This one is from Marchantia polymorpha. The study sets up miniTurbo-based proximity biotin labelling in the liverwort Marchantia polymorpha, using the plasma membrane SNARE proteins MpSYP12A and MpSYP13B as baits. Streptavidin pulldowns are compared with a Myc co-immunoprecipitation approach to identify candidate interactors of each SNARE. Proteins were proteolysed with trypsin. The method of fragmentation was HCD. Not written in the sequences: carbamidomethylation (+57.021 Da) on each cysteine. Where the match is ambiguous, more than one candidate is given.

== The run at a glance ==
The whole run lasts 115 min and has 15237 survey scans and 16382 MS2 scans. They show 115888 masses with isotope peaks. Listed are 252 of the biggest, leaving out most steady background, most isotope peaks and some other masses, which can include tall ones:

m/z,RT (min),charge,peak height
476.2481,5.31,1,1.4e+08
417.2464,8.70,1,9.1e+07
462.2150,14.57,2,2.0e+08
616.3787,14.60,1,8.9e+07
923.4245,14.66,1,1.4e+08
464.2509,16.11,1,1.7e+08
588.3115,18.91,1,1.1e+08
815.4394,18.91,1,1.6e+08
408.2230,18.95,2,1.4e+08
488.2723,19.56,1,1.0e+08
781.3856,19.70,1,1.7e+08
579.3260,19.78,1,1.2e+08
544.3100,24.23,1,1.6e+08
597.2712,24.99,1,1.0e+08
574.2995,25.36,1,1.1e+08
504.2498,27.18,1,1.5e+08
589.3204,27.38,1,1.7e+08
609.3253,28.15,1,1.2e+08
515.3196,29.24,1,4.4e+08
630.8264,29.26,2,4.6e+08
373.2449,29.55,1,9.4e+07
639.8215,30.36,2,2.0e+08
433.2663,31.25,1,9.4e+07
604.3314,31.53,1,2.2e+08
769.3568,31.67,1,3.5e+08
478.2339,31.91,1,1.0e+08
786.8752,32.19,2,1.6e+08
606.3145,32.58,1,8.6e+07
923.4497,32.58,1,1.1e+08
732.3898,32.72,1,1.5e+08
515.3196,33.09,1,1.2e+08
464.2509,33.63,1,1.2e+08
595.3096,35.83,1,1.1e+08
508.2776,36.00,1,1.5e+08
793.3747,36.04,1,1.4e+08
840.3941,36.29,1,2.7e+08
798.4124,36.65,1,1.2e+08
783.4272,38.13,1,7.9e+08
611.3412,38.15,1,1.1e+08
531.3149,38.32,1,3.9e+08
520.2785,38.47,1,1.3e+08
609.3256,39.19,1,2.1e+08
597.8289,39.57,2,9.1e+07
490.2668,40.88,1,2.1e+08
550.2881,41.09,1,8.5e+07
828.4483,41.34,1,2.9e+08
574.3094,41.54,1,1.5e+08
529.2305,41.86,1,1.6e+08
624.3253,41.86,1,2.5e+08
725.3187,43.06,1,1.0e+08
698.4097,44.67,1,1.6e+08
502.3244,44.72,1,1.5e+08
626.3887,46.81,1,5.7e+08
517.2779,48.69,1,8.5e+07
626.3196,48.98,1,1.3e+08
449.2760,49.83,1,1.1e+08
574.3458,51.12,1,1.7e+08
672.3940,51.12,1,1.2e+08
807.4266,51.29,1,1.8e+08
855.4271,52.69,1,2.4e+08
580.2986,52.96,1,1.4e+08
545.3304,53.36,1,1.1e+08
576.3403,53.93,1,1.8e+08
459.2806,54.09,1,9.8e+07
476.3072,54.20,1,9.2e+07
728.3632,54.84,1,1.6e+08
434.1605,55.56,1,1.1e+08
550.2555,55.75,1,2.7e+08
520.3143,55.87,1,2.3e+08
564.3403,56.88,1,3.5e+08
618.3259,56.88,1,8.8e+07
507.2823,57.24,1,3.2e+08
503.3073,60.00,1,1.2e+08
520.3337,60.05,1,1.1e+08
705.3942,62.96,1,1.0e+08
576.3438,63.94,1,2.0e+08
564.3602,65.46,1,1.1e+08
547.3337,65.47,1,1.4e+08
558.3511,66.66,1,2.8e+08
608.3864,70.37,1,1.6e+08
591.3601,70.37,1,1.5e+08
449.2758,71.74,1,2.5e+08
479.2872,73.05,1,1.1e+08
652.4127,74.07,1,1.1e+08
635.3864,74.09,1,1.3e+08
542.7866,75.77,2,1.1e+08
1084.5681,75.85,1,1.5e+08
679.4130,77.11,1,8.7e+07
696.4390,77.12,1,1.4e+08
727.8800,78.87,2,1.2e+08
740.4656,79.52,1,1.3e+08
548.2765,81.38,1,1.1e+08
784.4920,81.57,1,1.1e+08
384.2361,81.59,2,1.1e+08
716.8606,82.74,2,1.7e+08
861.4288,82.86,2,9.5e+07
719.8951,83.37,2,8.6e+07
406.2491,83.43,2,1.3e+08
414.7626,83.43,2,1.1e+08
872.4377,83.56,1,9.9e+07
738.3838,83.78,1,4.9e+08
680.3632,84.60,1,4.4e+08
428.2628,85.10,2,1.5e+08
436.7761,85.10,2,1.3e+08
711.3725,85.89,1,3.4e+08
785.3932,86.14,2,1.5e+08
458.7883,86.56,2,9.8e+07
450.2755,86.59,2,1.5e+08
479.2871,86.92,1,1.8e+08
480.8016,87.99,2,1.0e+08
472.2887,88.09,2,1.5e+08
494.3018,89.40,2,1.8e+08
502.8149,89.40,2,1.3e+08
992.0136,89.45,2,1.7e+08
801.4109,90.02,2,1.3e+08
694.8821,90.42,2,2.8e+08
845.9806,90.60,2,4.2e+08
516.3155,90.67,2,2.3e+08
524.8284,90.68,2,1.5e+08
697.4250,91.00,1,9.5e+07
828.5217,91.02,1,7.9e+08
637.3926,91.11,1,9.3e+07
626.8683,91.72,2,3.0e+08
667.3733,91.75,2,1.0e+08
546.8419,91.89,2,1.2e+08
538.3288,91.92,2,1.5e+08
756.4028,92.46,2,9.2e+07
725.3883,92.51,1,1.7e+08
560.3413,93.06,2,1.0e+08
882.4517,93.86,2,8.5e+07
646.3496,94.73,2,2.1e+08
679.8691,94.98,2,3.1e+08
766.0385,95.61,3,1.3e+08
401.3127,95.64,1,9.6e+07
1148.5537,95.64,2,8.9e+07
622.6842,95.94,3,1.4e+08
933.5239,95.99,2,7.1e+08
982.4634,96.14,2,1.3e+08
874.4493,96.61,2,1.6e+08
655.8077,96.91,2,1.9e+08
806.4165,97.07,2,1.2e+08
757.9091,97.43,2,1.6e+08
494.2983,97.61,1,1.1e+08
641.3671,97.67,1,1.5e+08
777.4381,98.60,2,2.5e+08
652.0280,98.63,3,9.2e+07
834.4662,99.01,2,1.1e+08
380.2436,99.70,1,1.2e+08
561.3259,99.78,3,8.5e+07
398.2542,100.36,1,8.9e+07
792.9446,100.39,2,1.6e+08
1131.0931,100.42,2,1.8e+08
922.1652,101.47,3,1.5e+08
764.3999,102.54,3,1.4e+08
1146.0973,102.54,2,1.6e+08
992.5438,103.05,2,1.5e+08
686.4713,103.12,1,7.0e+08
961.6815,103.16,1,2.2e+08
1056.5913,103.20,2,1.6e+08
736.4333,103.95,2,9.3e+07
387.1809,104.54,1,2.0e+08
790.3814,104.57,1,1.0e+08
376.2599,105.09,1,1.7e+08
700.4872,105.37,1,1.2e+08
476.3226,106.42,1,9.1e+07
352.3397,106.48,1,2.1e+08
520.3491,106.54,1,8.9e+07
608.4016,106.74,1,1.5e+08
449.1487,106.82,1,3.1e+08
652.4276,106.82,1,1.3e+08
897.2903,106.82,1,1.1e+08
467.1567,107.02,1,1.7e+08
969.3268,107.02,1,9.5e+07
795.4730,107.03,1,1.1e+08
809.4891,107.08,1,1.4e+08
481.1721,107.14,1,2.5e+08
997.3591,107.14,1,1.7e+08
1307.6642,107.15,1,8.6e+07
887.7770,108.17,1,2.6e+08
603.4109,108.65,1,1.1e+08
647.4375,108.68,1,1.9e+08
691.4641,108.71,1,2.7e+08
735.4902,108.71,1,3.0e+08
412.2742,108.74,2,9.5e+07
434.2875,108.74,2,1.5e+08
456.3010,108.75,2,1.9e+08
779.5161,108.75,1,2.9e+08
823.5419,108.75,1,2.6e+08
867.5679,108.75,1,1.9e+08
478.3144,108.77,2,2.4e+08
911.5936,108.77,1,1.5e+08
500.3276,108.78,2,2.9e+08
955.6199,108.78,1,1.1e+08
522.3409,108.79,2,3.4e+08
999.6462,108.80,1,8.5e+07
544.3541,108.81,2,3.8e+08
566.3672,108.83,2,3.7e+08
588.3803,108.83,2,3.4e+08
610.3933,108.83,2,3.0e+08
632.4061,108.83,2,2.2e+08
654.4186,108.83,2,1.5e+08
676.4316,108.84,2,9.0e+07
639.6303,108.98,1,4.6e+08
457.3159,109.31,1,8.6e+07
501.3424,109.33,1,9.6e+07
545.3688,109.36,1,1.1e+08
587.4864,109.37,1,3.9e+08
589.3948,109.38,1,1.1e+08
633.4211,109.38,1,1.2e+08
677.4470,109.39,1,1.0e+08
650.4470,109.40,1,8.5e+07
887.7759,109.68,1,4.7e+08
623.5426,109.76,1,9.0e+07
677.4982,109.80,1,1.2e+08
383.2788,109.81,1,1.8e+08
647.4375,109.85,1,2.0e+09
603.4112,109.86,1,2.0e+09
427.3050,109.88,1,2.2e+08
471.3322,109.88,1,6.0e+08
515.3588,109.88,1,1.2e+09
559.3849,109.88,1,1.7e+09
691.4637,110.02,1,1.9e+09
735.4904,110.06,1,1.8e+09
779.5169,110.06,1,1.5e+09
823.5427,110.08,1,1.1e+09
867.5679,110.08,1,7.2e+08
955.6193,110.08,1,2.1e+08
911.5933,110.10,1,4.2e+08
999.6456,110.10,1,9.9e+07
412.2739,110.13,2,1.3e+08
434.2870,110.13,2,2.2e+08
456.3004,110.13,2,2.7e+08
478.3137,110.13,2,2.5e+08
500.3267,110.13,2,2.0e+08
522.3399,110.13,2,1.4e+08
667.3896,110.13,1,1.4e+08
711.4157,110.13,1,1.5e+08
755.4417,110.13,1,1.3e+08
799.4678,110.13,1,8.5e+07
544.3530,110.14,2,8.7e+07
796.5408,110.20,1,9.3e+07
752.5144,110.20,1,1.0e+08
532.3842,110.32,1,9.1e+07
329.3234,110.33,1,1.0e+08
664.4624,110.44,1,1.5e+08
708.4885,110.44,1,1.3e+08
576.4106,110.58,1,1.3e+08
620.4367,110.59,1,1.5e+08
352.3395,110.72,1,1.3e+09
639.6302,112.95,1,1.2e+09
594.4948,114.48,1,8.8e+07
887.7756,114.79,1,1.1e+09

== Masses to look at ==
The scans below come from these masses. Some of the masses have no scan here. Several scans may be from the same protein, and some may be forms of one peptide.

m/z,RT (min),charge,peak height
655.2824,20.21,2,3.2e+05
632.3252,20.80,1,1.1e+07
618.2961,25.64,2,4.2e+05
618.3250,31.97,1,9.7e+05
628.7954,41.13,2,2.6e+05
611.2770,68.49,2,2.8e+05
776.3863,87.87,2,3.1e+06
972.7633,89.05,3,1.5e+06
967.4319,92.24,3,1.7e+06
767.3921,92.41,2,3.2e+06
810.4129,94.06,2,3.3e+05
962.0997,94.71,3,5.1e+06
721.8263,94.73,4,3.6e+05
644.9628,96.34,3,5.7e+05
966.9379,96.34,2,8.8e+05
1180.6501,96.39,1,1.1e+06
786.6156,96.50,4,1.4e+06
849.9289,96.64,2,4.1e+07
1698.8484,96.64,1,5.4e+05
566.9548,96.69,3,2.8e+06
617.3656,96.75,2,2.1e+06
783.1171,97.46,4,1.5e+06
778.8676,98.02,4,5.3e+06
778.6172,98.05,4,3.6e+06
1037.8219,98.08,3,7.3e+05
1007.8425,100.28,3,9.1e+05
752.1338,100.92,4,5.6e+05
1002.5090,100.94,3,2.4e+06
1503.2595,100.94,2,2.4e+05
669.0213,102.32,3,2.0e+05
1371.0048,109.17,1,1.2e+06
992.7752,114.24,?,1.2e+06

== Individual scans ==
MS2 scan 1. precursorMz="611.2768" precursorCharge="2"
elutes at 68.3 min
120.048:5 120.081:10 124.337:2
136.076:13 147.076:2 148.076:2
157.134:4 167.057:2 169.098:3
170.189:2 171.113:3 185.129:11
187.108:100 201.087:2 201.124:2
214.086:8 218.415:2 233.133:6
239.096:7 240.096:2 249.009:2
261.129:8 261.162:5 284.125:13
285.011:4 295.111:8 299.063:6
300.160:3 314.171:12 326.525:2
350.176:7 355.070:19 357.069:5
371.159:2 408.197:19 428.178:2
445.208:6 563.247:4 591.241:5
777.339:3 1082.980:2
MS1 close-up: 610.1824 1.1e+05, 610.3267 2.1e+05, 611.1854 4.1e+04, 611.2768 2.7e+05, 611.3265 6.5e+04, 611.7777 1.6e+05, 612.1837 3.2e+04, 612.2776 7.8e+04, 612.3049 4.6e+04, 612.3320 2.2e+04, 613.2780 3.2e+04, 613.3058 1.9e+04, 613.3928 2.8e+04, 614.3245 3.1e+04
Proposed peptide: LAEMPADSGYPA
Match confidence: 0.80
Fragment annotation: 136.076 imm Y; 157.134 a2; 169.098 y2-18; 185.129 b2; 187.108 y2; 201.087 AE internal; 284.125 PAD internal; 314.171 b3; 350.176 y3; 371.159 PADS internal; 428.178 PADSG internal; 445.208 b4; 591.241 y6-18; 777.339 y8

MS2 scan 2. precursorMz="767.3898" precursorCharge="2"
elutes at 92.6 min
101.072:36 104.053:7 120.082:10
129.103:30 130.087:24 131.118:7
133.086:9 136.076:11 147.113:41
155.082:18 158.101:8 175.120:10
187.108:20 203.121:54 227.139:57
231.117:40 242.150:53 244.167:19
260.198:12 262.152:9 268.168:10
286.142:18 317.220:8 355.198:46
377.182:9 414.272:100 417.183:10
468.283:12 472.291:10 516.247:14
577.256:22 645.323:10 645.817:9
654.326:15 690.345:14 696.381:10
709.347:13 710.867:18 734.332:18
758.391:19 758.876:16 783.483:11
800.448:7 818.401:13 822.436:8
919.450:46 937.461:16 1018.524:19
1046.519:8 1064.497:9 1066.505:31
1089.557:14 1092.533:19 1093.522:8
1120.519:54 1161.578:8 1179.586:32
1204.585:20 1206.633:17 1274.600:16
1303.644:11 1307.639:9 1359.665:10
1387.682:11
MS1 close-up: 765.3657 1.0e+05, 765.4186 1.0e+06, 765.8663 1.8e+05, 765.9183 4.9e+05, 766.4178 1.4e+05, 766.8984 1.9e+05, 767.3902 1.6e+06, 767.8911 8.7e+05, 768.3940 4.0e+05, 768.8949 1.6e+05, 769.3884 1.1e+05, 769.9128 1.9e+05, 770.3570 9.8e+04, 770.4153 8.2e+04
Proposed peptide: MVVDAVTQLGEESR
Match confidence: 0.90
Fragment annotation: 101.072 imm Q; 104.053 imm M; 175.120 y1; 203.121 a2; 231.117 b2; 262.152 y2; 286.142 VDA internal; 516.247 b5; 577.256 y5; 690.345 y6; 758.391 prec-18^2; 758.876 prec-17^2; 818.401 y7; 919.450 y8; 1018.524 y9; 1089.557 y10; 1204.585 y11; 1303.644 y12; 1359.665 b13

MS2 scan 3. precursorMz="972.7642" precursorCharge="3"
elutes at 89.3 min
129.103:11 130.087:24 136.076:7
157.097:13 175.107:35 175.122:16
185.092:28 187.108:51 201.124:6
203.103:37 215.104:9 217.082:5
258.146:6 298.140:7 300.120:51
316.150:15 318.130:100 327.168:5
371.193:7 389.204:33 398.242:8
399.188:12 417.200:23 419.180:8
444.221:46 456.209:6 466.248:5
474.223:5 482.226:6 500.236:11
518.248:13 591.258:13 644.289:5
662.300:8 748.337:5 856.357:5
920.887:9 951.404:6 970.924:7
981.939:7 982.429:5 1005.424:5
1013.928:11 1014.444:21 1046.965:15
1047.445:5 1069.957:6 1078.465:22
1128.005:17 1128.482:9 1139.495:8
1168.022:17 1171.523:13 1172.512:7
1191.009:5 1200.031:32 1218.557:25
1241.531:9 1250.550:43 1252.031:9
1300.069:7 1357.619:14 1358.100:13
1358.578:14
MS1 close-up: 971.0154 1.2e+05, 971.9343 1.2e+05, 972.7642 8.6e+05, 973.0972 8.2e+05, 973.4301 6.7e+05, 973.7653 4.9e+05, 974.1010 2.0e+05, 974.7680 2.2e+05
Proposed peptide: TTDVTGSVESVETDKGEETNM[+15.9949]VM[+15.9949]PGDR
Match confidence: 0.99
Fragment annotation: 175.107 a2; 175.122 y1; 185.092 b2-18; 187.108 SV internal; 201.124 VT internal; 203.103 b2; 215.104 DV internal; 217.082 TD internal; 258.146 VTG internal; 298.140 TDV-18 internal; 300.120 b3-18; 316.150 TDV internal; 318.130 b3; 389.204 a4; 399.188 b4-18; 417.200 b4; 419.180 y7^2; 444.221 y4; 474.223 ETDK internal; 500.236 b5-18; 518.248 b5; 591.258 y5; 644.289 b7-18; 662.300 b7; 748.337 y13^2; 856.357 y15^2; 920.887 y16^2; 951.404 y8; 981.939 y18-64^2; 1005.424 y18-17^2; 1013.928 y18^2; 1069.957 y19-17^2; 1078.465 y19^2; 1128.005 y20^2; 1168.022 y22-64^2; 1171.523 y21^2; 1191.009 y22-18^2; 1200.031 y22^2; 1218.557 y23-64^2; 1241.531 y23-18^2; 1250.550 y23^2; 1300.069 y24^2; 1357.619 y25^2

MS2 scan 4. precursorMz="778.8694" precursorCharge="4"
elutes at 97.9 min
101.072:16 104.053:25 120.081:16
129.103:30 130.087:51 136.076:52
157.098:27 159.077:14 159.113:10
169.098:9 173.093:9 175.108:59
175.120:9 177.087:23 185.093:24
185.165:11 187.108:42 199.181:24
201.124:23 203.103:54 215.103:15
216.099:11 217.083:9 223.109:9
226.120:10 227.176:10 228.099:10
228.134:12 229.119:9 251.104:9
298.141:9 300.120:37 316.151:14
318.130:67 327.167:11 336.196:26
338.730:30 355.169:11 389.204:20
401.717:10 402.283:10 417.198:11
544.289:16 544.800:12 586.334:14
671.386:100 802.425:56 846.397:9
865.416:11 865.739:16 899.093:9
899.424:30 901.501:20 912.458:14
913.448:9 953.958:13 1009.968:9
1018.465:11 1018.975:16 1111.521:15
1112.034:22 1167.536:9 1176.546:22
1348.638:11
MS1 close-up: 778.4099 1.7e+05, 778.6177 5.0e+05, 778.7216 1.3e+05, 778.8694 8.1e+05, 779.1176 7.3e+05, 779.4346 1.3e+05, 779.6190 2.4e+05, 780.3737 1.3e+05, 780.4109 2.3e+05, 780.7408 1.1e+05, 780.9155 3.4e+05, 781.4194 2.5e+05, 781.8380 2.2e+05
Proposed peptide: TTDVTGSVESVETDKGEETNMVMPGDRVK selected as M+1
Match confidence: 0.90
Fragment annotation: 104.053 imm M; 129.103 y1-18; 130.087 y1-17; 159.077 TG internal; 159.113 SV-28 internal; 169.098 SV-18 internal; 175.108 a2; 185.093 b2-18; 187.108 SV internal; 201.124 VT internal; 203.103 b2; 215.103 DV internal; 216.099 TN internal; 217.083 TD internal; 229.119 VE internal; 298.141 TDV-18 internal; 300.120 b3-18; 316.151 TDV internal; 318.130 b3; 336.196 y6^2; 389.204 a4; 401.717 y7^2; 402.283 y3; 417.198 b4; 671.386 y6; 802.425 y7; 846.397 y23^3; 865.416 y24^3; 899.093 y25^3; 899.424 y25^3 iso1; 901.501 y8; 953.958 y17^2; 1009.968 y18-17^2; 1018.465 y18^2; 1018.975 y18^2 iso1; 1111.521 y20^2; 1167.536 y21-17^2

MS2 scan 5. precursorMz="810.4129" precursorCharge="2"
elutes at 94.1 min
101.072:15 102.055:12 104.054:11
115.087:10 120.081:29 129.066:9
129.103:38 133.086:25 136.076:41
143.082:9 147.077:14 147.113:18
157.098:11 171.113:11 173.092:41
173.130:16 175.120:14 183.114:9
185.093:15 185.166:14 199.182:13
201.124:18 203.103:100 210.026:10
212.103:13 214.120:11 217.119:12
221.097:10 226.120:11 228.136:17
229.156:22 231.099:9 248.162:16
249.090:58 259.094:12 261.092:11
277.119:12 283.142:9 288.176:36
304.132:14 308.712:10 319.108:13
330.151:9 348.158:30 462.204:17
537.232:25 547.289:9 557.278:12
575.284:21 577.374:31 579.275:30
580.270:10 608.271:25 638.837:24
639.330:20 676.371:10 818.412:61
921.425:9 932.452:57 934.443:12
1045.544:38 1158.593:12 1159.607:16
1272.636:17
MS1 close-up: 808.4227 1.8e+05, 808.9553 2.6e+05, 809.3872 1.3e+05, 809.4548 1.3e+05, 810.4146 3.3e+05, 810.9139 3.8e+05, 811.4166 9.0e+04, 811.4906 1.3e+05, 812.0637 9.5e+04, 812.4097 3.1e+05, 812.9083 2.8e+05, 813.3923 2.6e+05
Proposed peptide: M[+15.9949]TVNLINPIACETK
Match confidence: 0.99
Fragment annotation: 102.055 imm E; 104.054 imm M; 129.103 y1-18; 147.113 y1; 185.093 b2-64; 221.097 a2; 248.162 y2; 249.090 b2; 330.151 b3-18; 348.158 b3; 462.204 b4; 537.232 y4; 547.289 a5; 557.278 b5-18; 575.284 b5; 608.271 y5; 818.412 y7; 932.452 y8; 1045.544 y9

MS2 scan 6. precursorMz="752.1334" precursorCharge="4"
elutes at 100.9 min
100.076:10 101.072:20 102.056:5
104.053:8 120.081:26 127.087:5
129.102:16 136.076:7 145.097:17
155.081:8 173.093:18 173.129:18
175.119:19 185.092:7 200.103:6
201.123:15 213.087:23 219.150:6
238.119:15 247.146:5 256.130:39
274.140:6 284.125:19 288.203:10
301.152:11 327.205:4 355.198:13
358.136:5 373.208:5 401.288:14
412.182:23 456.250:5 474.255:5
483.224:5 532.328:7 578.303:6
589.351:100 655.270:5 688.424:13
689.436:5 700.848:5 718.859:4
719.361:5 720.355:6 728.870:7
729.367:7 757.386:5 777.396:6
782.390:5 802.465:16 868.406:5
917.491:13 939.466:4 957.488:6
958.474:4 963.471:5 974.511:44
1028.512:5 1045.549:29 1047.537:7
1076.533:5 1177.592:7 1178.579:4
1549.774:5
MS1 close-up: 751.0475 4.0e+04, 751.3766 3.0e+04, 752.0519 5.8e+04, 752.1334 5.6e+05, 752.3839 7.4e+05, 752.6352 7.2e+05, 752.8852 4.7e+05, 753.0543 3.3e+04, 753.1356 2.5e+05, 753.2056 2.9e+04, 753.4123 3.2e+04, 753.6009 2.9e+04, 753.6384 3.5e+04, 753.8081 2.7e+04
Proposed peptide: ATTVTGLEMFQKELPDAQAGDNVGMLLR
Match confidence: 0.99
Fragment annotation: 101.072 imm Q; 102.056 imm E; 104.053 imm M; 120.081 imm F; 145.097 a2; 155.081 b2-18; 173.093 b2; 173.129 TV-28 internal; 175.119 y1; 185.092 PD-28 internal; 200.103 AQ internal; 201.123 TV internal; 213.087 PD internal; 256.130 b3-18; 274.140 b3; 284.125 PDA internal; 288.203 y2; 355.198 b4-18; 358.136 AGDN internal; 373.208 b4; 401.288 y3; 412.182 PDAQ internal; 456.250 b5-18; 474.255 b5; 483.224 PDAQA internal; 532.328 y4; 578.303 y11-18^2; 589.351 y5; 688.424 y6; 718.859 b13^2; 719.361 b13^2 iso1; 720.355 y14-17^2; 728.870 y14^2; 729.367 y14^2 iso1; 802.465 y7; 917.491 y8; 957.488 y9-17; 974.511 y9; 1028.512 y10-17; 1045.549 y10

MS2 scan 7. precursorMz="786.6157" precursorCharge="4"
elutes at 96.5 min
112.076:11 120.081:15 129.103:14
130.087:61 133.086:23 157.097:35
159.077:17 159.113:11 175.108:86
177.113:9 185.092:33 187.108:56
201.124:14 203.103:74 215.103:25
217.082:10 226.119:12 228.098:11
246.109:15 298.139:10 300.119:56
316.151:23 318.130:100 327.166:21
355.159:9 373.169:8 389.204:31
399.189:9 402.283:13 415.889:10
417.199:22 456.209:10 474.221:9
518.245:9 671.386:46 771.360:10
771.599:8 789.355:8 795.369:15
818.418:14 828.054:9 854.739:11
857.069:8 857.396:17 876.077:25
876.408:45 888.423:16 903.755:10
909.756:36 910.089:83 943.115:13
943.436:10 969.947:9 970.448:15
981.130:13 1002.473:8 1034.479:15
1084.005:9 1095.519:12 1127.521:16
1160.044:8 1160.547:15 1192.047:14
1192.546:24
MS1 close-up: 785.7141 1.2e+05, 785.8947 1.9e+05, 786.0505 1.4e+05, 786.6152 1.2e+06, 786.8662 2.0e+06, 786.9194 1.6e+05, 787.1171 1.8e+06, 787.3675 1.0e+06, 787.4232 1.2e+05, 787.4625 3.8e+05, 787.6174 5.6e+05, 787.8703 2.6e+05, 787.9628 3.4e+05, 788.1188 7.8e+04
Against scan 3, this peptide measures about 227.16 Da heavier. Recurring here: scan 3's b2, b3, b4 and b5. Shifted by that mass, divided by the ion's charge: scan 3's y1 to 402.283 (y3 here), y4 to 671.386 (y6 here), y5 to 818.418 (y7 here), y15^2 to 969.947 (y17^2 here), y16^2 to 1034.479 (y18^2 here).
Proposed peptide: TTDVTGSVESVETDKGEETNM[+15.9949]VM[+15.9949]PGDRVK
Match confidence: 0.99
Fragment annotation: 129.103 y1-18; 130.087 y1-17; 159.077 TG internal; 159.113 SV-28 internal; 175.108 a2; 185.092 b2-18; 187.108 SV internal; 201.124 VT internal; 203.103 b2; 215.103 DV internal; 217.082 TD internal; 228.098 TGS-18 internal; 246.109 TGS internal; 298.139 TDV-18 internal; 300.119 b3-18; 316.151 TDV internal; 318.130 b3; 389.204 a4; 399.189 b4-18; 402.283 y3; 417.199 b4; 474.221 ETDK internal; 518.245 b5; 671.386 y6; 789.355 y14-17^2; 795.369 b16-17^2; 818.418 y7; 828.054 y22^3; 857.069 y23^3; 857.396 y23^3 iso1; 876.077 y24^3; 876.408 y24^3 iso1; 909.756 y25^3; 910.089 y25^3 iso1; 969.947 y17^2; 970.448 y17^2 iso1; 981.130 y27^3; 1002.473 y18-64^2; 1034.479 y18^2; 1084.005 y19^2; 1095.519 y20-64^2; 1127.521 y20^2; 1160.044 y21-64^2; 1160.547 y10-18; 1192.047 y21^2; 1192.546 y21^2 iso1

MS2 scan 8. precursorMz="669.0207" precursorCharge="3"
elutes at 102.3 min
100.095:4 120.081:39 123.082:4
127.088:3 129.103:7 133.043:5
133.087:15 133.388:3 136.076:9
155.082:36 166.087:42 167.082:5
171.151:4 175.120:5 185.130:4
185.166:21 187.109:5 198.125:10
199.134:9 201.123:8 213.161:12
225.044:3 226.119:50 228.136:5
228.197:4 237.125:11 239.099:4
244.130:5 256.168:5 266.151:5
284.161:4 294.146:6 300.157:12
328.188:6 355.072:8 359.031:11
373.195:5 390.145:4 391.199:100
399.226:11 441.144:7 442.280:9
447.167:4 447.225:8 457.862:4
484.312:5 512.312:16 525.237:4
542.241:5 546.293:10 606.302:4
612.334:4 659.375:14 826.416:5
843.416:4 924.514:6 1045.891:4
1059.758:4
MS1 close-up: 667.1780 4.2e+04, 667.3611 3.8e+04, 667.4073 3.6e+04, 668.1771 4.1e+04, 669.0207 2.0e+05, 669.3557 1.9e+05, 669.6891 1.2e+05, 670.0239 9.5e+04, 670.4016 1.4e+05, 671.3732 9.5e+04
Proposed peptide: VLDALFPSVLGGTCAIPGAF
Match confidence: 0.90
Fragment annotation: 120.081 imm F; 127.088 PG-28 internal; 133.043 imm C(cam); 155.082 PG internal; 166.087 y1; 185.130 AL internal; 185.166 a2; 187.109 SV internal; 213.161 b2; 226.119 PGA internal; 228.136 LGG internal; 237.125 y2; 266.151 PSV-18 internal; 284.161 PSV internal; 294.146 y3; 300.157 LDA internal; 328.188 b3; 390.145 GTCA internal; 391.199 y4; 399.226 b4; 447.225 DALF internal; 484.312 a5; 512.312 b5; 659.375 b6; 924.514 b9-18

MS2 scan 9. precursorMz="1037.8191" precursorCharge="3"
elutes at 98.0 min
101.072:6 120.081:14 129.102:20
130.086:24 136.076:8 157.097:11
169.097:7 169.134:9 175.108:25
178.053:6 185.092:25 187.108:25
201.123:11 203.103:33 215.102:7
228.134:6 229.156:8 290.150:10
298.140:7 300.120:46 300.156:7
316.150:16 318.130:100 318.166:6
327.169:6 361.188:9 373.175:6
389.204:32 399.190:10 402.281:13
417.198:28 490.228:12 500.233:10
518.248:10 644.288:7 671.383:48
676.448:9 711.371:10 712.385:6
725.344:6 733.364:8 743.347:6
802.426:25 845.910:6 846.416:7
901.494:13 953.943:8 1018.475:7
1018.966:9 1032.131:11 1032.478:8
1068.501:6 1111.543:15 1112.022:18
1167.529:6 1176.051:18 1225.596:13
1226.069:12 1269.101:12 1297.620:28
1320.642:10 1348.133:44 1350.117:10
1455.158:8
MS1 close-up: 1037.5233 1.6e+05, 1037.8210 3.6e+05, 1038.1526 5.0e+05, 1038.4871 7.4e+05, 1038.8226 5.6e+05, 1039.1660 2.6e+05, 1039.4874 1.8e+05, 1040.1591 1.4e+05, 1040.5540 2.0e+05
Compared with scan 7, this peptide measures about 32.00 Da lighter. The peaks in common include scan 7's b2, b3, b4, b5, y3 and y6. Moved by the same mass, divided by the ion's charge: that scan's y17^2 to 953.943, y18^2 to 1018.475, y20^2 to 1111.543, y21^2 to 1176.051.
Proposed peptide: TTDVTGSVESVETDKGEETNMVMPGDRVK
Match confidence: 0.99
Fragment annotation: 129.102 y1-18; 130.086 y1-17; 169.097 SV-18 internal; 175.108 a2; 185.092 b2-18; 187.108 SV internal; 201.123 VT internal; 203.103 b2; 215.102 DV internal; 229.156 y2-17; 298.140 TDV-18 internal; 300.120 b3-18; 316.150 TDV internal; 318.130 b3; 373.175 DVTG internal; 389.204 a4; 399.190 b4-18; 402.281 y3; 417.198 b4; 500.233 b5-18; 518.248 b5; 644.288 b7-18; 671.383 y6; 743.347 b8-18; 802.426 y7; 845.910 y15^2; 846.416 y15^2 iso1; 901.494 y8; 953.943 y17^2; 1018.475 y18^2; 1032.131 prec-17^3; 1111.543 y20^2; 1167.529 y21-17^2; 1176.051 y21^2; 1225.596 y22^2; 1269.101 y23^2; 1297.620 y24^2; 1348.133 y25^2; 1455.158 y27^2

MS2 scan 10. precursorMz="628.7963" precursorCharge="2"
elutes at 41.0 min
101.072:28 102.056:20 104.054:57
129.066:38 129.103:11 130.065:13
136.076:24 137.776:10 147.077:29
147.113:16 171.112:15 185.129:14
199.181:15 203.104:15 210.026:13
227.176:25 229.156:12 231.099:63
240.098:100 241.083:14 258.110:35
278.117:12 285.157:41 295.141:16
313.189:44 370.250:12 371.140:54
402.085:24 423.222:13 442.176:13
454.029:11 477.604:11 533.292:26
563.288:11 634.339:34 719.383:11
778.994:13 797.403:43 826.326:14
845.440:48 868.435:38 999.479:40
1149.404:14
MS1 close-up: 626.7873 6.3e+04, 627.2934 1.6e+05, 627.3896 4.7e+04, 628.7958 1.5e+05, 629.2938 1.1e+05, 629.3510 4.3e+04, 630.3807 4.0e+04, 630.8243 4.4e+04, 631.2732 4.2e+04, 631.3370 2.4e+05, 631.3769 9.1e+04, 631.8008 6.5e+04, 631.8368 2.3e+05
Proposed peptide: EQMAYTGDTIK
Match confidence: 0.99
Fragment annotation: 101.072 imm Q; 102.056 a1; 104.054 imm M; 129.103 y1-18; 136.076 imm Y; 147.113 y1; 240.098 b2-18; 241.083 b2-17; 258.110 b2; 371.140 b3-18; 442.176 b4-18; 533.292 y5; 634.339 y6; 797.403 y7; 868.435 y8; 999.479 y9

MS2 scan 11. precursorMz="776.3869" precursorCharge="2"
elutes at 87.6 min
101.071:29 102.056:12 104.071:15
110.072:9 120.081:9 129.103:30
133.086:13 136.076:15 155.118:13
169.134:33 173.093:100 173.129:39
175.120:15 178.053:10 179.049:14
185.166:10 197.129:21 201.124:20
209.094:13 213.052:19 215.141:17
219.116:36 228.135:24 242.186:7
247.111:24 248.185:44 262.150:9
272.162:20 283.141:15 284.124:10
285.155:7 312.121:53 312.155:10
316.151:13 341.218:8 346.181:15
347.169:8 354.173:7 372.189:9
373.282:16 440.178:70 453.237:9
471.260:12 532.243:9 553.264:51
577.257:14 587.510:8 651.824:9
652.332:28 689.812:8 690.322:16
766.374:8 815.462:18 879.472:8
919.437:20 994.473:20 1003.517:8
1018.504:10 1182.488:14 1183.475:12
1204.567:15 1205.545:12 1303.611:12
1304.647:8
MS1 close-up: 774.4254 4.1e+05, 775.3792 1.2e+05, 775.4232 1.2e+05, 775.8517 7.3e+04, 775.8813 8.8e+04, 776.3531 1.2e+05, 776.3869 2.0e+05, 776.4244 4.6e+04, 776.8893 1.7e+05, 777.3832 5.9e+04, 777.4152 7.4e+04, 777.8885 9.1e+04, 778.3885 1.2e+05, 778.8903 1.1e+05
Proposed peptide: M[+15.9949]VVDAVTQLGEESR selected as M+2
Match confidence: 0.99
Fragment annotation: 101.071 imm Q; 102.056 imm E; 175.120 y1; 219.116 a2; 247.111 b2; 262.150 y2; 346.181 b3; 532.243 b5; 577.257 y5; 652.332 y12^2; 766.374 prec-18^2; 919.437 y8; 1018.504 y9; 1204.567 y11

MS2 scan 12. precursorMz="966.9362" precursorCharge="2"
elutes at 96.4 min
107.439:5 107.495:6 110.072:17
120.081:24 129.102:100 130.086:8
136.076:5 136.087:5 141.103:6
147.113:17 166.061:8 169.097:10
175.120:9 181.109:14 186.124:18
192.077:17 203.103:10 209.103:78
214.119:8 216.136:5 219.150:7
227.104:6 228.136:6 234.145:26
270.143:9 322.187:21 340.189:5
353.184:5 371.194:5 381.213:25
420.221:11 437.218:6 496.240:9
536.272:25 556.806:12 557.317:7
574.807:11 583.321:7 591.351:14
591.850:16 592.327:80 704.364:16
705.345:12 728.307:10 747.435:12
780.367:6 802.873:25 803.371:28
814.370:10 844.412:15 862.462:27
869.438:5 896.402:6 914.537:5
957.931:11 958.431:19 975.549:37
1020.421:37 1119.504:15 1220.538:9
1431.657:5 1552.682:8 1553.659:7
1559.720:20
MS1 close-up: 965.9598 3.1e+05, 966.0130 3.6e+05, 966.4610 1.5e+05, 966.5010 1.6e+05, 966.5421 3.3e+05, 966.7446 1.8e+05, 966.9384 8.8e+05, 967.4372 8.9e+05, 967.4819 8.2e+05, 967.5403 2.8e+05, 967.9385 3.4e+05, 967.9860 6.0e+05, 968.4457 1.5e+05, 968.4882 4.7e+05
Proposed peptide: NVDGYRPTTDNGFDFSK
Match confidence: 0.99
Fragment annotation: 120.081 imm F; 129.102 y1-18; 130.086 y1-17; 136.076 imm Y; 147.113 y1; 186.124 a2; 214.119 b2; 216.136 y2-18; 234.145 y2; 381.213 y3; 496.240 y4; 802.873 y14^2; 803.371 y14^2 iso1; 814.370 y7; 957.931 prec-18^2; 958.431 prec-17^2; 1119.504 b10; 1552.682 b14
Looks chimeric with: FVKPEITVPGSDEDTGSR/2 at m/z 967.48, with 175.120 y1; 420.221 y4; 914.537 b8; 1020.421 y10; 1220.538 y12; 1559.720 y15

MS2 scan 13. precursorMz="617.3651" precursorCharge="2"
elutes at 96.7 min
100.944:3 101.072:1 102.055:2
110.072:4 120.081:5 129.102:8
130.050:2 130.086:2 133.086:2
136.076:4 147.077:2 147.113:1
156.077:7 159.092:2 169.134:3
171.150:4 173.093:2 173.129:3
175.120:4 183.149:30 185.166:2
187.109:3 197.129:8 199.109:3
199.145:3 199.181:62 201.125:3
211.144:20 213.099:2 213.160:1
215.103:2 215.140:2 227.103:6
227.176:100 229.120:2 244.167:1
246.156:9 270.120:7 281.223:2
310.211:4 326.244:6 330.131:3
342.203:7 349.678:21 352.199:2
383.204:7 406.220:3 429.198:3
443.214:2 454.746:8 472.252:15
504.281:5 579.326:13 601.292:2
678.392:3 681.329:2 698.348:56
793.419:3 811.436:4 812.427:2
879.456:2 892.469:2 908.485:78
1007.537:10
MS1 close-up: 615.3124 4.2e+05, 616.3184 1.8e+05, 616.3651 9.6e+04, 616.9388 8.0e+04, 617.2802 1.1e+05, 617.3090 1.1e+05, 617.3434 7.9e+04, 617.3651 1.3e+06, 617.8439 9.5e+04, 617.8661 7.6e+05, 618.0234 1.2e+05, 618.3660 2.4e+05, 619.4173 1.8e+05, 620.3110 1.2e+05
Proposed peptide: ILVPLPEPEAR
Match confidence: 0.99
Fragment annotation: 102.055 imm E; 169.134 VP-28 internal; 175.120 y1; 183.149 PL-28 internal; 185.166 LV-28 internal; 197.129 VP internal; 199.109 PE-28 internal; 199.181 a2; 211.144 PL internal; 213.160 LV internal; 227.103 PE internal; 227.176 b2; 246.156 y2; 310.211 LVP internal; 326.244 b3; 349.678 y6^2; 406.220 y7^2; 454.746 y8^2; 472.252 y4; 504.281 y9^2; 601.292 y5; 698.348 y6; 793.419 y7-18; 811.436 y7; 908.485 y8

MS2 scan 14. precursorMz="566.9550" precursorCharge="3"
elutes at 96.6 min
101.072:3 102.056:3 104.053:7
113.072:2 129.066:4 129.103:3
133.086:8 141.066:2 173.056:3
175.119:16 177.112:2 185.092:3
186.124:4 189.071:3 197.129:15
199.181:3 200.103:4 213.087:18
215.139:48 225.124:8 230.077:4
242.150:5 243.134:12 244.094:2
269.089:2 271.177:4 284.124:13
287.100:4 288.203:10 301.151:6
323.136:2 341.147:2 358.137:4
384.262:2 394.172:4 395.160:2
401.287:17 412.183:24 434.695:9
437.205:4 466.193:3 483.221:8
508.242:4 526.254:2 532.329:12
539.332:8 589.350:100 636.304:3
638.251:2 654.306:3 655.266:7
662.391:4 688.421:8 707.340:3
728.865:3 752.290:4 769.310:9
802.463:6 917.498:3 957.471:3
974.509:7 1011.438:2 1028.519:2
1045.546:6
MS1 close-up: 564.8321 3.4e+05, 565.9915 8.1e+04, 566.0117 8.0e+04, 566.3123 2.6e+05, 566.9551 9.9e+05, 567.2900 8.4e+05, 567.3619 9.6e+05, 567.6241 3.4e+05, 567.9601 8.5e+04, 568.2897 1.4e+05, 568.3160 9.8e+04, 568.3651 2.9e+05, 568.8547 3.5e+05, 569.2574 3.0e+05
Relative to scan 6, this peptide measures about 1306.66 Da lighter. The peaks in common include scan 6's y4, y5, y6, y7, y8, y9, y10 and y14^2.
Proposed peptide: ELPDAQAGDNVGMLLR
Match confidence: 0.99
Fragment annotation: 101.072 imm Q; 102.056 a1; 104.053 imm M; 129.066 AG internal; 173.056 GD internal; 175.119 y1; 185.092 PD-28 internal; 189.071 GM internal; 200.103 AQ internal; 213.087 PD internal; 215.139 a2; 225.124 b2-18; 230.077 DN internal; 243.134 b2; 244.094 AGD internal; 271.177 y2-17; 284.124 PDA internal; 287.100 GDN internal; 288.203 y2; 358.137 AGDN internal; 384.262 y3-17; 401.287 y3; 412.183 PDAQ internal; 437.205 b4-18; 483.221 PDAQA internal; 508.242 b5-18; 526.254 b5; 532.329 y4; 589.350 y5; 636.304 b6-18; 654.306 b6; 688.421 y6; 707.340 b7-18; 728.865 y14^2; 802.463 y7; 917.498 y8; 974.509 y9; 1011.438 b10; 1028.519 y10-17; 1045.546 y10

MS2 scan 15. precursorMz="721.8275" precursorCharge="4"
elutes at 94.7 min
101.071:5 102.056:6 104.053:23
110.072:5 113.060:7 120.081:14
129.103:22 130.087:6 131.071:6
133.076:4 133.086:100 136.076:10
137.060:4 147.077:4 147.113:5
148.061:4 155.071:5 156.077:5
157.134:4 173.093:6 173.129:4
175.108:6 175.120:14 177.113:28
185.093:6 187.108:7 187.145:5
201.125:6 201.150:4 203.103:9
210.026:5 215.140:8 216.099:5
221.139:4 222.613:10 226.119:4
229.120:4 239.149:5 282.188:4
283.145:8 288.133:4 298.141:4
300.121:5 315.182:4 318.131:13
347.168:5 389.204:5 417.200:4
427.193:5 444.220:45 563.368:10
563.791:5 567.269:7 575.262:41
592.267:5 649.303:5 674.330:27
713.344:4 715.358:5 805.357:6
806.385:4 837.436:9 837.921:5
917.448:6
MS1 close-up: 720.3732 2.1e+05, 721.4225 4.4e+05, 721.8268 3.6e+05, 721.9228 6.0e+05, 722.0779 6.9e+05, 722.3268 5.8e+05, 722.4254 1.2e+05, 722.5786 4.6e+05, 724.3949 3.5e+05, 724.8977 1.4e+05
Against scan 3, this peptide measures about 31.99 Da lighter. Shared peaks include scan 3's b2, b3, b4, y1 and y4.
Proposed peptide: TTDVTGSVESVETDKGEETNMVMPGDR
Match confidence: 0.90
Fragment annotation: 102.056 imm E; 104.053 imm M; 175.108 a2; 175.120 y1; 185.093 b2-18; 203.103 b2; 222.613 y4^2; 288.133 y5^2; 300.121 b3-18; 318.131 b3; 347.168 y3; 389.204 a4; 417.200 b4; 427.193 y4-17; 444.220 y4; 575.262 b6; 674.330 y6; 805.357 y7

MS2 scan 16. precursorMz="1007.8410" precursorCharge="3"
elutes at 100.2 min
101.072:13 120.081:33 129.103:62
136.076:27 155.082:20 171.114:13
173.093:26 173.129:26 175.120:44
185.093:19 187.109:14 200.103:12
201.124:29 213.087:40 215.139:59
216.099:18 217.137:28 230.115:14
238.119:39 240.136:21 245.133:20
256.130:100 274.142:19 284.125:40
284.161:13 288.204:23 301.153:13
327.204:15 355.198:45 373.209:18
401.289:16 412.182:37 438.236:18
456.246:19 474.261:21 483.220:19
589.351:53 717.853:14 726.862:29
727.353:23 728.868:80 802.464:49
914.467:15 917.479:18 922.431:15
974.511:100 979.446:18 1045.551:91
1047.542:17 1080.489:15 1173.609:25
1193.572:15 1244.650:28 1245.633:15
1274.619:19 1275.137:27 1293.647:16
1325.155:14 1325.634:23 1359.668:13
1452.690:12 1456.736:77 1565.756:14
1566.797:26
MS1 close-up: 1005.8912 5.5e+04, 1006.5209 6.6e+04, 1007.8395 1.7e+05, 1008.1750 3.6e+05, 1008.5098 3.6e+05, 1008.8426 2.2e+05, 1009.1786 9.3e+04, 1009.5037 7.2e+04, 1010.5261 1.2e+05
Relative to scan 6, the neutral mass is about 16.00 Da heavier. Recurring here: scan 6's y2, y3, y5, y7, y8, y9, y10 and y14^2. Moved by the same mass, divided by the ion's charge: scan 6's b13^2 to 726.862.
Proposed peptide: ATTVTGLEM[+15.9949]FQKELPDAQAGDNVGMLLR
Match confidence: 0.99
Fragment annotation: 101.072 imm Q; 120.081 imm F; 155.082 b2-18; 171.114 GL internal; 173.093 b2; 173.129 TV-28 internal; 175.120 y1; 185.093 PD-28 internal; 200.103 AQ internal; 201.124 TV internal; 213.087 PD internal; 217.137 ML-28 internal; 245.133 ML internal; 256.130 b3-18; 274.142 b3; 284.125 PDA internal; 288.204 y2; 355.198 b4-18; 373.209 b4; 401.289 y3; 412.182 PDAQ internal; 456.246 b5-18; 474.261 b5; 483.220 PDAQA internal; 589.351 y5; 717.853 b13-18^2; 726.862 b13^2; 728.868 y14^2; 802.464 y7; 917.479 y8; 974.511 y9; 1045.551 y10; 1173.609 y11; 1244.650 y12; 1274.619 y23^2; 1325.155 y24^2; 1359.668 y13; 1456.736 y14

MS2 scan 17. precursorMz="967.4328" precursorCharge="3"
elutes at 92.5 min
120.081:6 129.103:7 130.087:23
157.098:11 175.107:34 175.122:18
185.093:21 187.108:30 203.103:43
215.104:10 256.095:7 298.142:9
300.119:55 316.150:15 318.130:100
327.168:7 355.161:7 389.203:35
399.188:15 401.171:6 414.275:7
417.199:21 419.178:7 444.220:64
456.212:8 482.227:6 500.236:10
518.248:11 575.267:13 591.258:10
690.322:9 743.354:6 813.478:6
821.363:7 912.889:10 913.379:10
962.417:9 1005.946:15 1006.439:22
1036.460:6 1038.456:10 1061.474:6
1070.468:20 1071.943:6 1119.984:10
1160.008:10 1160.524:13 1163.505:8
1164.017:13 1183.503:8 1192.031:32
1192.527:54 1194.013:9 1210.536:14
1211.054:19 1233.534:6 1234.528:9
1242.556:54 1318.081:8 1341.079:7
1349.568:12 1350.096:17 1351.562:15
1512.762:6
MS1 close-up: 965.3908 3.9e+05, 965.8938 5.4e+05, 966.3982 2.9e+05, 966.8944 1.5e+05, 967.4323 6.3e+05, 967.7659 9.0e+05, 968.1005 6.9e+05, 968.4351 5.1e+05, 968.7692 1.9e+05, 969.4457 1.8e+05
Compared with scan 3, the neutral mass is about 15.99 Da lighter. Shared peaks include that scan's b2, b3, b4, b5, y1, y4 and y5. Shifted by that mass, divided by the ion's charge: scan 3's y16^2 to 912.889, y18^2 to 1005.946, y19^2 to 1070.468, y20^2 to 1119.984, y21^2 to 1163.505.
Proposed peptide: TTDVTGSVESVETDKGEETNMVM[+15.9949]PGDR
Match confidence: 0.98
Fragment annotation: 175.107 a2; 175.122 y1; 185.093 b2-18; 187.108 SV internal; 203.103 b2; 215.104 DV internal; 298.142 TDV-18 internal; 300.119 b3-18; 316.150 TDV internal; 318.130 b3; 389.203 a4; 399.188 b4-18; 417.199 b4; 444.220 y4; 500.236 b5-18; 518.248 b5; 575.267 b6; 591.258 y5; 690.322 y6; 743.354 b8-18; 821.363 y7; 912.889 y16^2; 962.417 y17^2; 1005.946 y18^2; 1006.439 y18^2 iso1; 1036.460 y9; 1061.474 y19-18^2; 1070.468 y19^2; 1119.984 y20^2; 1163.505 y21^2; 1164.017 y21^2 iso1; 1183.503 y22-17^2; 1192.031 y22^2; 1192.527 y22^2 iso1; 1233.534 y23-18^2; 1242.556 y23^2; 1341.079 y25-17^2; 1351.562 y12

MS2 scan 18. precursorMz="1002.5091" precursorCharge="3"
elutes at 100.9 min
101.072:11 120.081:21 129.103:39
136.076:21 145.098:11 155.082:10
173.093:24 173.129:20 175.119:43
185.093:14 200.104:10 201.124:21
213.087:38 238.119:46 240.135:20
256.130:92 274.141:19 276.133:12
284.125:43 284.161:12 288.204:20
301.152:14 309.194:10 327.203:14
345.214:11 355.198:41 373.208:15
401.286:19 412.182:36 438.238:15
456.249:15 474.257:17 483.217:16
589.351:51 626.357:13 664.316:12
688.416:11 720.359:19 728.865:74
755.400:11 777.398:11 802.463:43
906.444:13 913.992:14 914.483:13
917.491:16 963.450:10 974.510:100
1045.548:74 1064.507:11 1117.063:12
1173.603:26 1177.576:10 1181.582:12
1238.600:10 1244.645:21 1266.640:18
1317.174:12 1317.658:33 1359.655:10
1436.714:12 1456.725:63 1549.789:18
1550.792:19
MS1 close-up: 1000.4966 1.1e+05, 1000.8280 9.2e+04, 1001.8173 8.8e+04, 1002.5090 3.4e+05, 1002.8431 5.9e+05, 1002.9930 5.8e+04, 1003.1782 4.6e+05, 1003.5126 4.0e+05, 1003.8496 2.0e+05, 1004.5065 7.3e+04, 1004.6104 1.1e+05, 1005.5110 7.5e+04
The same neutral mass as scan 6, at another charge and at about the same time. The peaks in common include scan 6's y3, y5, y6, y7, y8, y9, y10 and y14^2.
Proposed peptide: ATTVTGLEMFQKELPDAQAGDNVGMLLR
Match confidence: 0.99
Fragment annotation: 101.072 imm Q; 120.081 imm F; 145.098 a2; 155.082 b2-18; 173.093 b2; 173.129 TV-28 internal; 175.119 y1; 185.093 PD-28 internal; 200.104 AQ internal; 201.124 TV internal; 213.087 PD internal; 256.130 b3-18; 274.141 b3; 276.133 FQ internal; 284.125 PDA internal; 288.204 y2; 345.214 a4; 355.198 b4-18; 373.208 b4; 401.286 y3; 412.182 PDAQ internal; 456.249 b5-18; 474.257 b5; 483.217 PDAQA internal; 589.351 y5; 626.357 b7-18; 688.416 y6; 720.359 y14-17^2; 728.865 y14^2; 755.400 b8-18; 802.463 y7; 917.491 y8; 974.510 y9; 1045.548 y10; 1117.063 y20^2; 1173.603 y11; 1181.582 y21^2; 1244.645 y12; 1266.640 y23^2; 1436.714 b13; 1456.725 y14; 1549.789 b14; 1550.792 b14 iso1

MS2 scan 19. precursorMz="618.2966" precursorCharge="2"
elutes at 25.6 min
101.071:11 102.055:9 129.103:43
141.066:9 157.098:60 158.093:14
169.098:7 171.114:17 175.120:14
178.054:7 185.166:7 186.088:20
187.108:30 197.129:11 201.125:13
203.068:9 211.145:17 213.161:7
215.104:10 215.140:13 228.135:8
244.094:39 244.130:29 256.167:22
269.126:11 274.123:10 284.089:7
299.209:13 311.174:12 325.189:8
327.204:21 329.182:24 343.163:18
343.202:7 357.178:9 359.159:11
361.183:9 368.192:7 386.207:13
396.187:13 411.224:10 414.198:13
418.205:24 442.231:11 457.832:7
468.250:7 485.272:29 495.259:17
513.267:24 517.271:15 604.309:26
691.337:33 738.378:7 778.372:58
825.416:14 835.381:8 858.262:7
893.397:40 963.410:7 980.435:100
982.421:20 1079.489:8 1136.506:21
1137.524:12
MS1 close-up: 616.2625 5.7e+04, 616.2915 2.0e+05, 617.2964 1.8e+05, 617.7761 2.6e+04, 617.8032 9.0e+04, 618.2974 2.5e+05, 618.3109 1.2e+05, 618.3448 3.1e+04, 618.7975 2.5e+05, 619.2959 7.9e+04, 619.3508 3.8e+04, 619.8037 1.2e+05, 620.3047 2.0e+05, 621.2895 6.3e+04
Proposed peptide: VGVSDSSSVGGER
Match confidence: 0.99
Fragment annotation: 102.055 imm E; 129.103 a2; 157.098 b2; 158.093 y1-17; 169.098 VS-18 internal; 175.120 y1; 187.108 VS internal; 203.068 SD internal; 244.094 GGE internal; 244.130 GVS internal; 256.167 b3; 325.189 b4-18; 343.163 VGGE internal; 343.202 b4; 359.159 GVSD internal; 361.183 y3; 418.205 y4; 517.271 y5; 604.309 y6; 691.337 y7; 778.372 y8; 893.397 y9; 963.410 y10-17; 980.435 y10; 1079.489 y11; 1136.506 y12

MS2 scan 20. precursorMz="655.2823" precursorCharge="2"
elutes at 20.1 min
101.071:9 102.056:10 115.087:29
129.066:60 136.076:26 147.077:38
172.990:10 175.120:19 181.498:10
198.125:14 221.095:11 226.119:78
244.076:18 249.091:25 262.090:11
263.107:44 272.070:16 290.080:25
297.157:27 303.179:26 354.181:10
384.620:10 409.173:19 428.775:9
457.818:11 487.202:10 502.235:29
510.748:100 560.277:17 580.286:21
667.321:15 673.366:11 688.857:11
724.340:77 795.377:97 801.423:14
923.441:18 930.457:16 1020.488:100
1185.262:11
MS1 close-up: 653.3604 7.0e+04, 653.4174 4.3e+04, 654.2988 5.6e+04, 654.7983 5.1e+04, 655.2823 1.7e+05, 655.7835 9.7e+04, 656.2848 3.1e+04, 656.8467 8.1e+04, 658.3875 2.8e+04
Proposed peptide: ECPQAGSGGYGAR
Match confidence: 0.99
Fragment annotation: 101.071 imm Q; 102.056 a1; 129.066 AG internal; 136.076 imm Y; 175.120 y1; 198.125 PQ-28 internal; 221.095 GY internal; 226.119 PQ internal; 262.090 a2; 272.070 b2-18; 290.080 b2; 297.157 PQA internal; 303.179 y3; 354.181 PQAG internal; 502.235 y11-17^2; 510.748 y11^2; 580.286 y6; 667.321 y7; 724.340 y8; 795.377 y9; 923.441 y10; 1020.488 y11

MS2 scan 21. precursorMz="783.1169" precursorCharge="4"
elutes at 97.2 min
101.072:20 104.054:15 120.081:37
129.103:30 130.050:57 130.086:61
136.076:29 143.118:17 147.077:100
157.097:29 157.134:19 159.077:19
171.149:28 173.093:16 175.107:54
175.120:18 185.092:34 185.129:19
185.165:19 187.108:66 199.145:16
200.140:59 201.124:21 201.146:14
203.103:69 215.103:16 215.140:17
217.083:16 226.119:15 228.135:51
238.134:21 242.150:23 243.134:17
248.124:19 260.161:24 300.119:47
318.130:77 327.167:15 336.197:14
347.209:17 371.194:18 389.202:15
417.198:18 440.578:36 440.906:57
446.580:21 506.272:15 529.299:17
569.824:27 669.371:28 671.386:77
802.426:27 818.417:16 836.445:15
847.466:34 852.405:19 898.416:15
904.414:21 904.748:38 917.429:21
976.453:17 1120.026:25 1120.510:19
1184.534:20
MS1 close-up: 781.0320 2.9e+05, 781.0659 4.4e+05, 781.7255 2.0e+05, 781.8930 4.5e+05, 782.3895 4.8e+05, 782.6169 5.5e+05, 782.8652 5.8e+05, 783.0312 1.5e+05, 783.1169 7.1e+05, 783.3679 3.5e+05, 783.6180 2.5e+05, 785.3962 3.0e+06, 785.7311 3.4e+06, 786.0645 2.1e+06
Proposed peptide: TTDVTGSVESVETDKGEETNM[+15.9949]VMPGDRVK selected as M+2
Match confidence: 0.30
Next best: TTDVTGSVESVETDKGEETNMVM[+15.9949]PGDRVK selected as M+2 - 0.15; TTDVTGSVESVETDKGEETN[+0.9840]M[+15.9949]VMPGDRVK selected as M+1 - 0.15
Fragment annotation for the first candidate: 104.054 imm M; 129.103 y1-18; 130.086 y1-17; 175.107 a2; 185.092 b2-18; 203.103 b2; 300.119 b3-18; 318.130 b3; 336.197 y6^2; 389.202 a4; 417.198 b4; 671.386 y6; 802.426 y7; 904.414 y25^3; 904.748 y25^3 iso1

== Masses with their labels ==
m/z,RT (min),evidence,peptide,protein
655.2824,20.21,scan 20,ECPQAGSGGYGAR,CCHC-type domain-containing protein (A0AAF6AKN3)
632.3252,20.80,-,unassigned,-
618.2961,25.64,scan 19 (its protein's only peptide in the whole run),VGVSDSSSVGGER,"Quinolinate synthase, chloroplastic (A0A176WBN5) (rests on one peptide)"
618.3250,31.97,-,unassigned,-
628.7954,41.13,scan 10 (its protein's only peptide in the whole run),EQMAYTGDTIK,Alpha-MPP (A0A176VX73) (rests on one peptide)
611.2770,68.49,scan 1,LAEMPADSGYPA (uncertain),"V-type proton ATPase catalytic subunit A (A0A176VMB8), if the peptide is right"
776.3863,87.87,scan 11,M[+15.9949]VVDAVTQLGEESR selected as M+2,T-complex protein 1 subunit eta (A0A176WS04)
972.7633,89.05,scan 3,TTDVTGSVESVETDKGEETNM[+15.9949]VM[+15.9949]PGDR,Elongation factor Tu (A0A176VVX8)
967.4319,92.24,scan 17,TTDVTGSVESVETDKGEETNMVM[+15.9949]PGDR,Elongation factor Tu (A0A176VVX8)
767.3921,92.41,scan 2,MVVDAVTQLGEESR,T-complex protein 1 subunit eta (A0A176WS04)
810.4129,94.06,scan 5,M[+15.9949]TVNLINPIACETK,Elongation factor Tu (A0A176VVX8)
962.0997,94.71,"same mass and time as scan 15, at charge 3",TTDVTGSVESVETDKGEETNMVMPGDR,Elongation factor Tu (A0A176VVX8)
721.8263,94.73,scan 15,TTDVTGSVESVETDKGEETNMVMPGDR,Elongation factor Tu (A0A176VVX8)
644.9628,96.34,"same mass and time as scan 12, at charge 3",NVDGYRPTTDNGFDFSK,Alkaline/neutral invertase (A0A176WNW2)
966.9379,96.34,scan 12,NVDGYRPTTDNGFDFSK,Alkaline/neutral invertase (A0A176WNW2)
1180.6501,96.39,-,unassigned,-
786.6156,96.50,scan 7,TTDVTGSVESVETDKGEETNM[+15.9949]VM[+15.9949]PGDRVK,Elongation factor Tu (A0A176VVX8)
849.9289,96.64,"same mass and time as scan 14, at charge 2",ELPDAQAGDNVGMLLR,Elongation factor Tu (A0A176VVX8)
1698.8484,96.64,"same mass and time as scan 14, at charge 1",ELPDAQAGDNVGMLLR,Elongation factor Tu (A0A176VVX8)
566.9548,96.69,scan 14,ELPDAQAGDNVGMLLR,Elongation factor Tu (A0A176VVX8)
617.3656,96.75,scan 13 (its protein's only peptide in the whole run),ILVPLPEPEAR,AAA+ ATPase domain-containing protein (A0AAF6AXX9) (rests on one peptide)
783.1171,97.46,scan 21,TTDVTGSVESVETDKGEETNM[+15.9949]VMPGDRVK selected as M+2 (only a guess),"Elongation factor Tu (A0A176VVX8), if the peptide is right"
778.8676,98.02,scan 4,TTDVTGSVESVETDKGEETNMVMPGDRVK selected as M+1,Elongation factor Tu (A0A176VVX8)
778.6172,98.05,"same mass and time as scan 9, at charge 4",TTDVTGSVESVETDKGEETNMVMPGDRVK,Elongation factor Tu (A0A176VVX8)
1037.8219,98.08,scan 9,TTDVTGSVESVETDKGEETNMVMPGDRVK,Elongation factor Tu (A0A176VVX8)
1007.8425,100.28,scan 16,ATTVTGLEM[+15.9949]FQKELPDAQAGDNVGMLLR,Elongation factor Tu (A0A176VVX8)
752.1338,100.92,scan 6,ATTVTGLEMFQKELPDAQAGDNVGMLLR,Elongation factor Tu (A0A176VVX8)
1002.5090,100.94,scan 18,ATTVTGLEMFQKELPDAQAGDNVGMLLR,Elongation factor Tu (A0A176VVX8)
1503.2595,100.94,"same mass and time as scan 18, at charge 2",ATTVTGLEMFQKELPDAQAGDNVGMLLR,Elongation factor Tu (A0A176VVX8)
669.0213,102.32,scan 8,VLDALFPSVLGGTCAIPGAF,V-type proton ATPase catalytic subunit A (A0A176VMB8)
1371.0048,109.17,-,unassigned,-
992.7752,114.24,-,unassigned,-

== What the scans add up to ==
- Scans 3, 4, 5, 6, 7, 9, 14, 15, 16, 17 and 18: 5 peptides of Elongation factor Tu (AXG93_1052s1180, A0A176VVX8). These scans cover residues 375-402 and 457-499 of its 521 residues. Scan 21 may belong here too.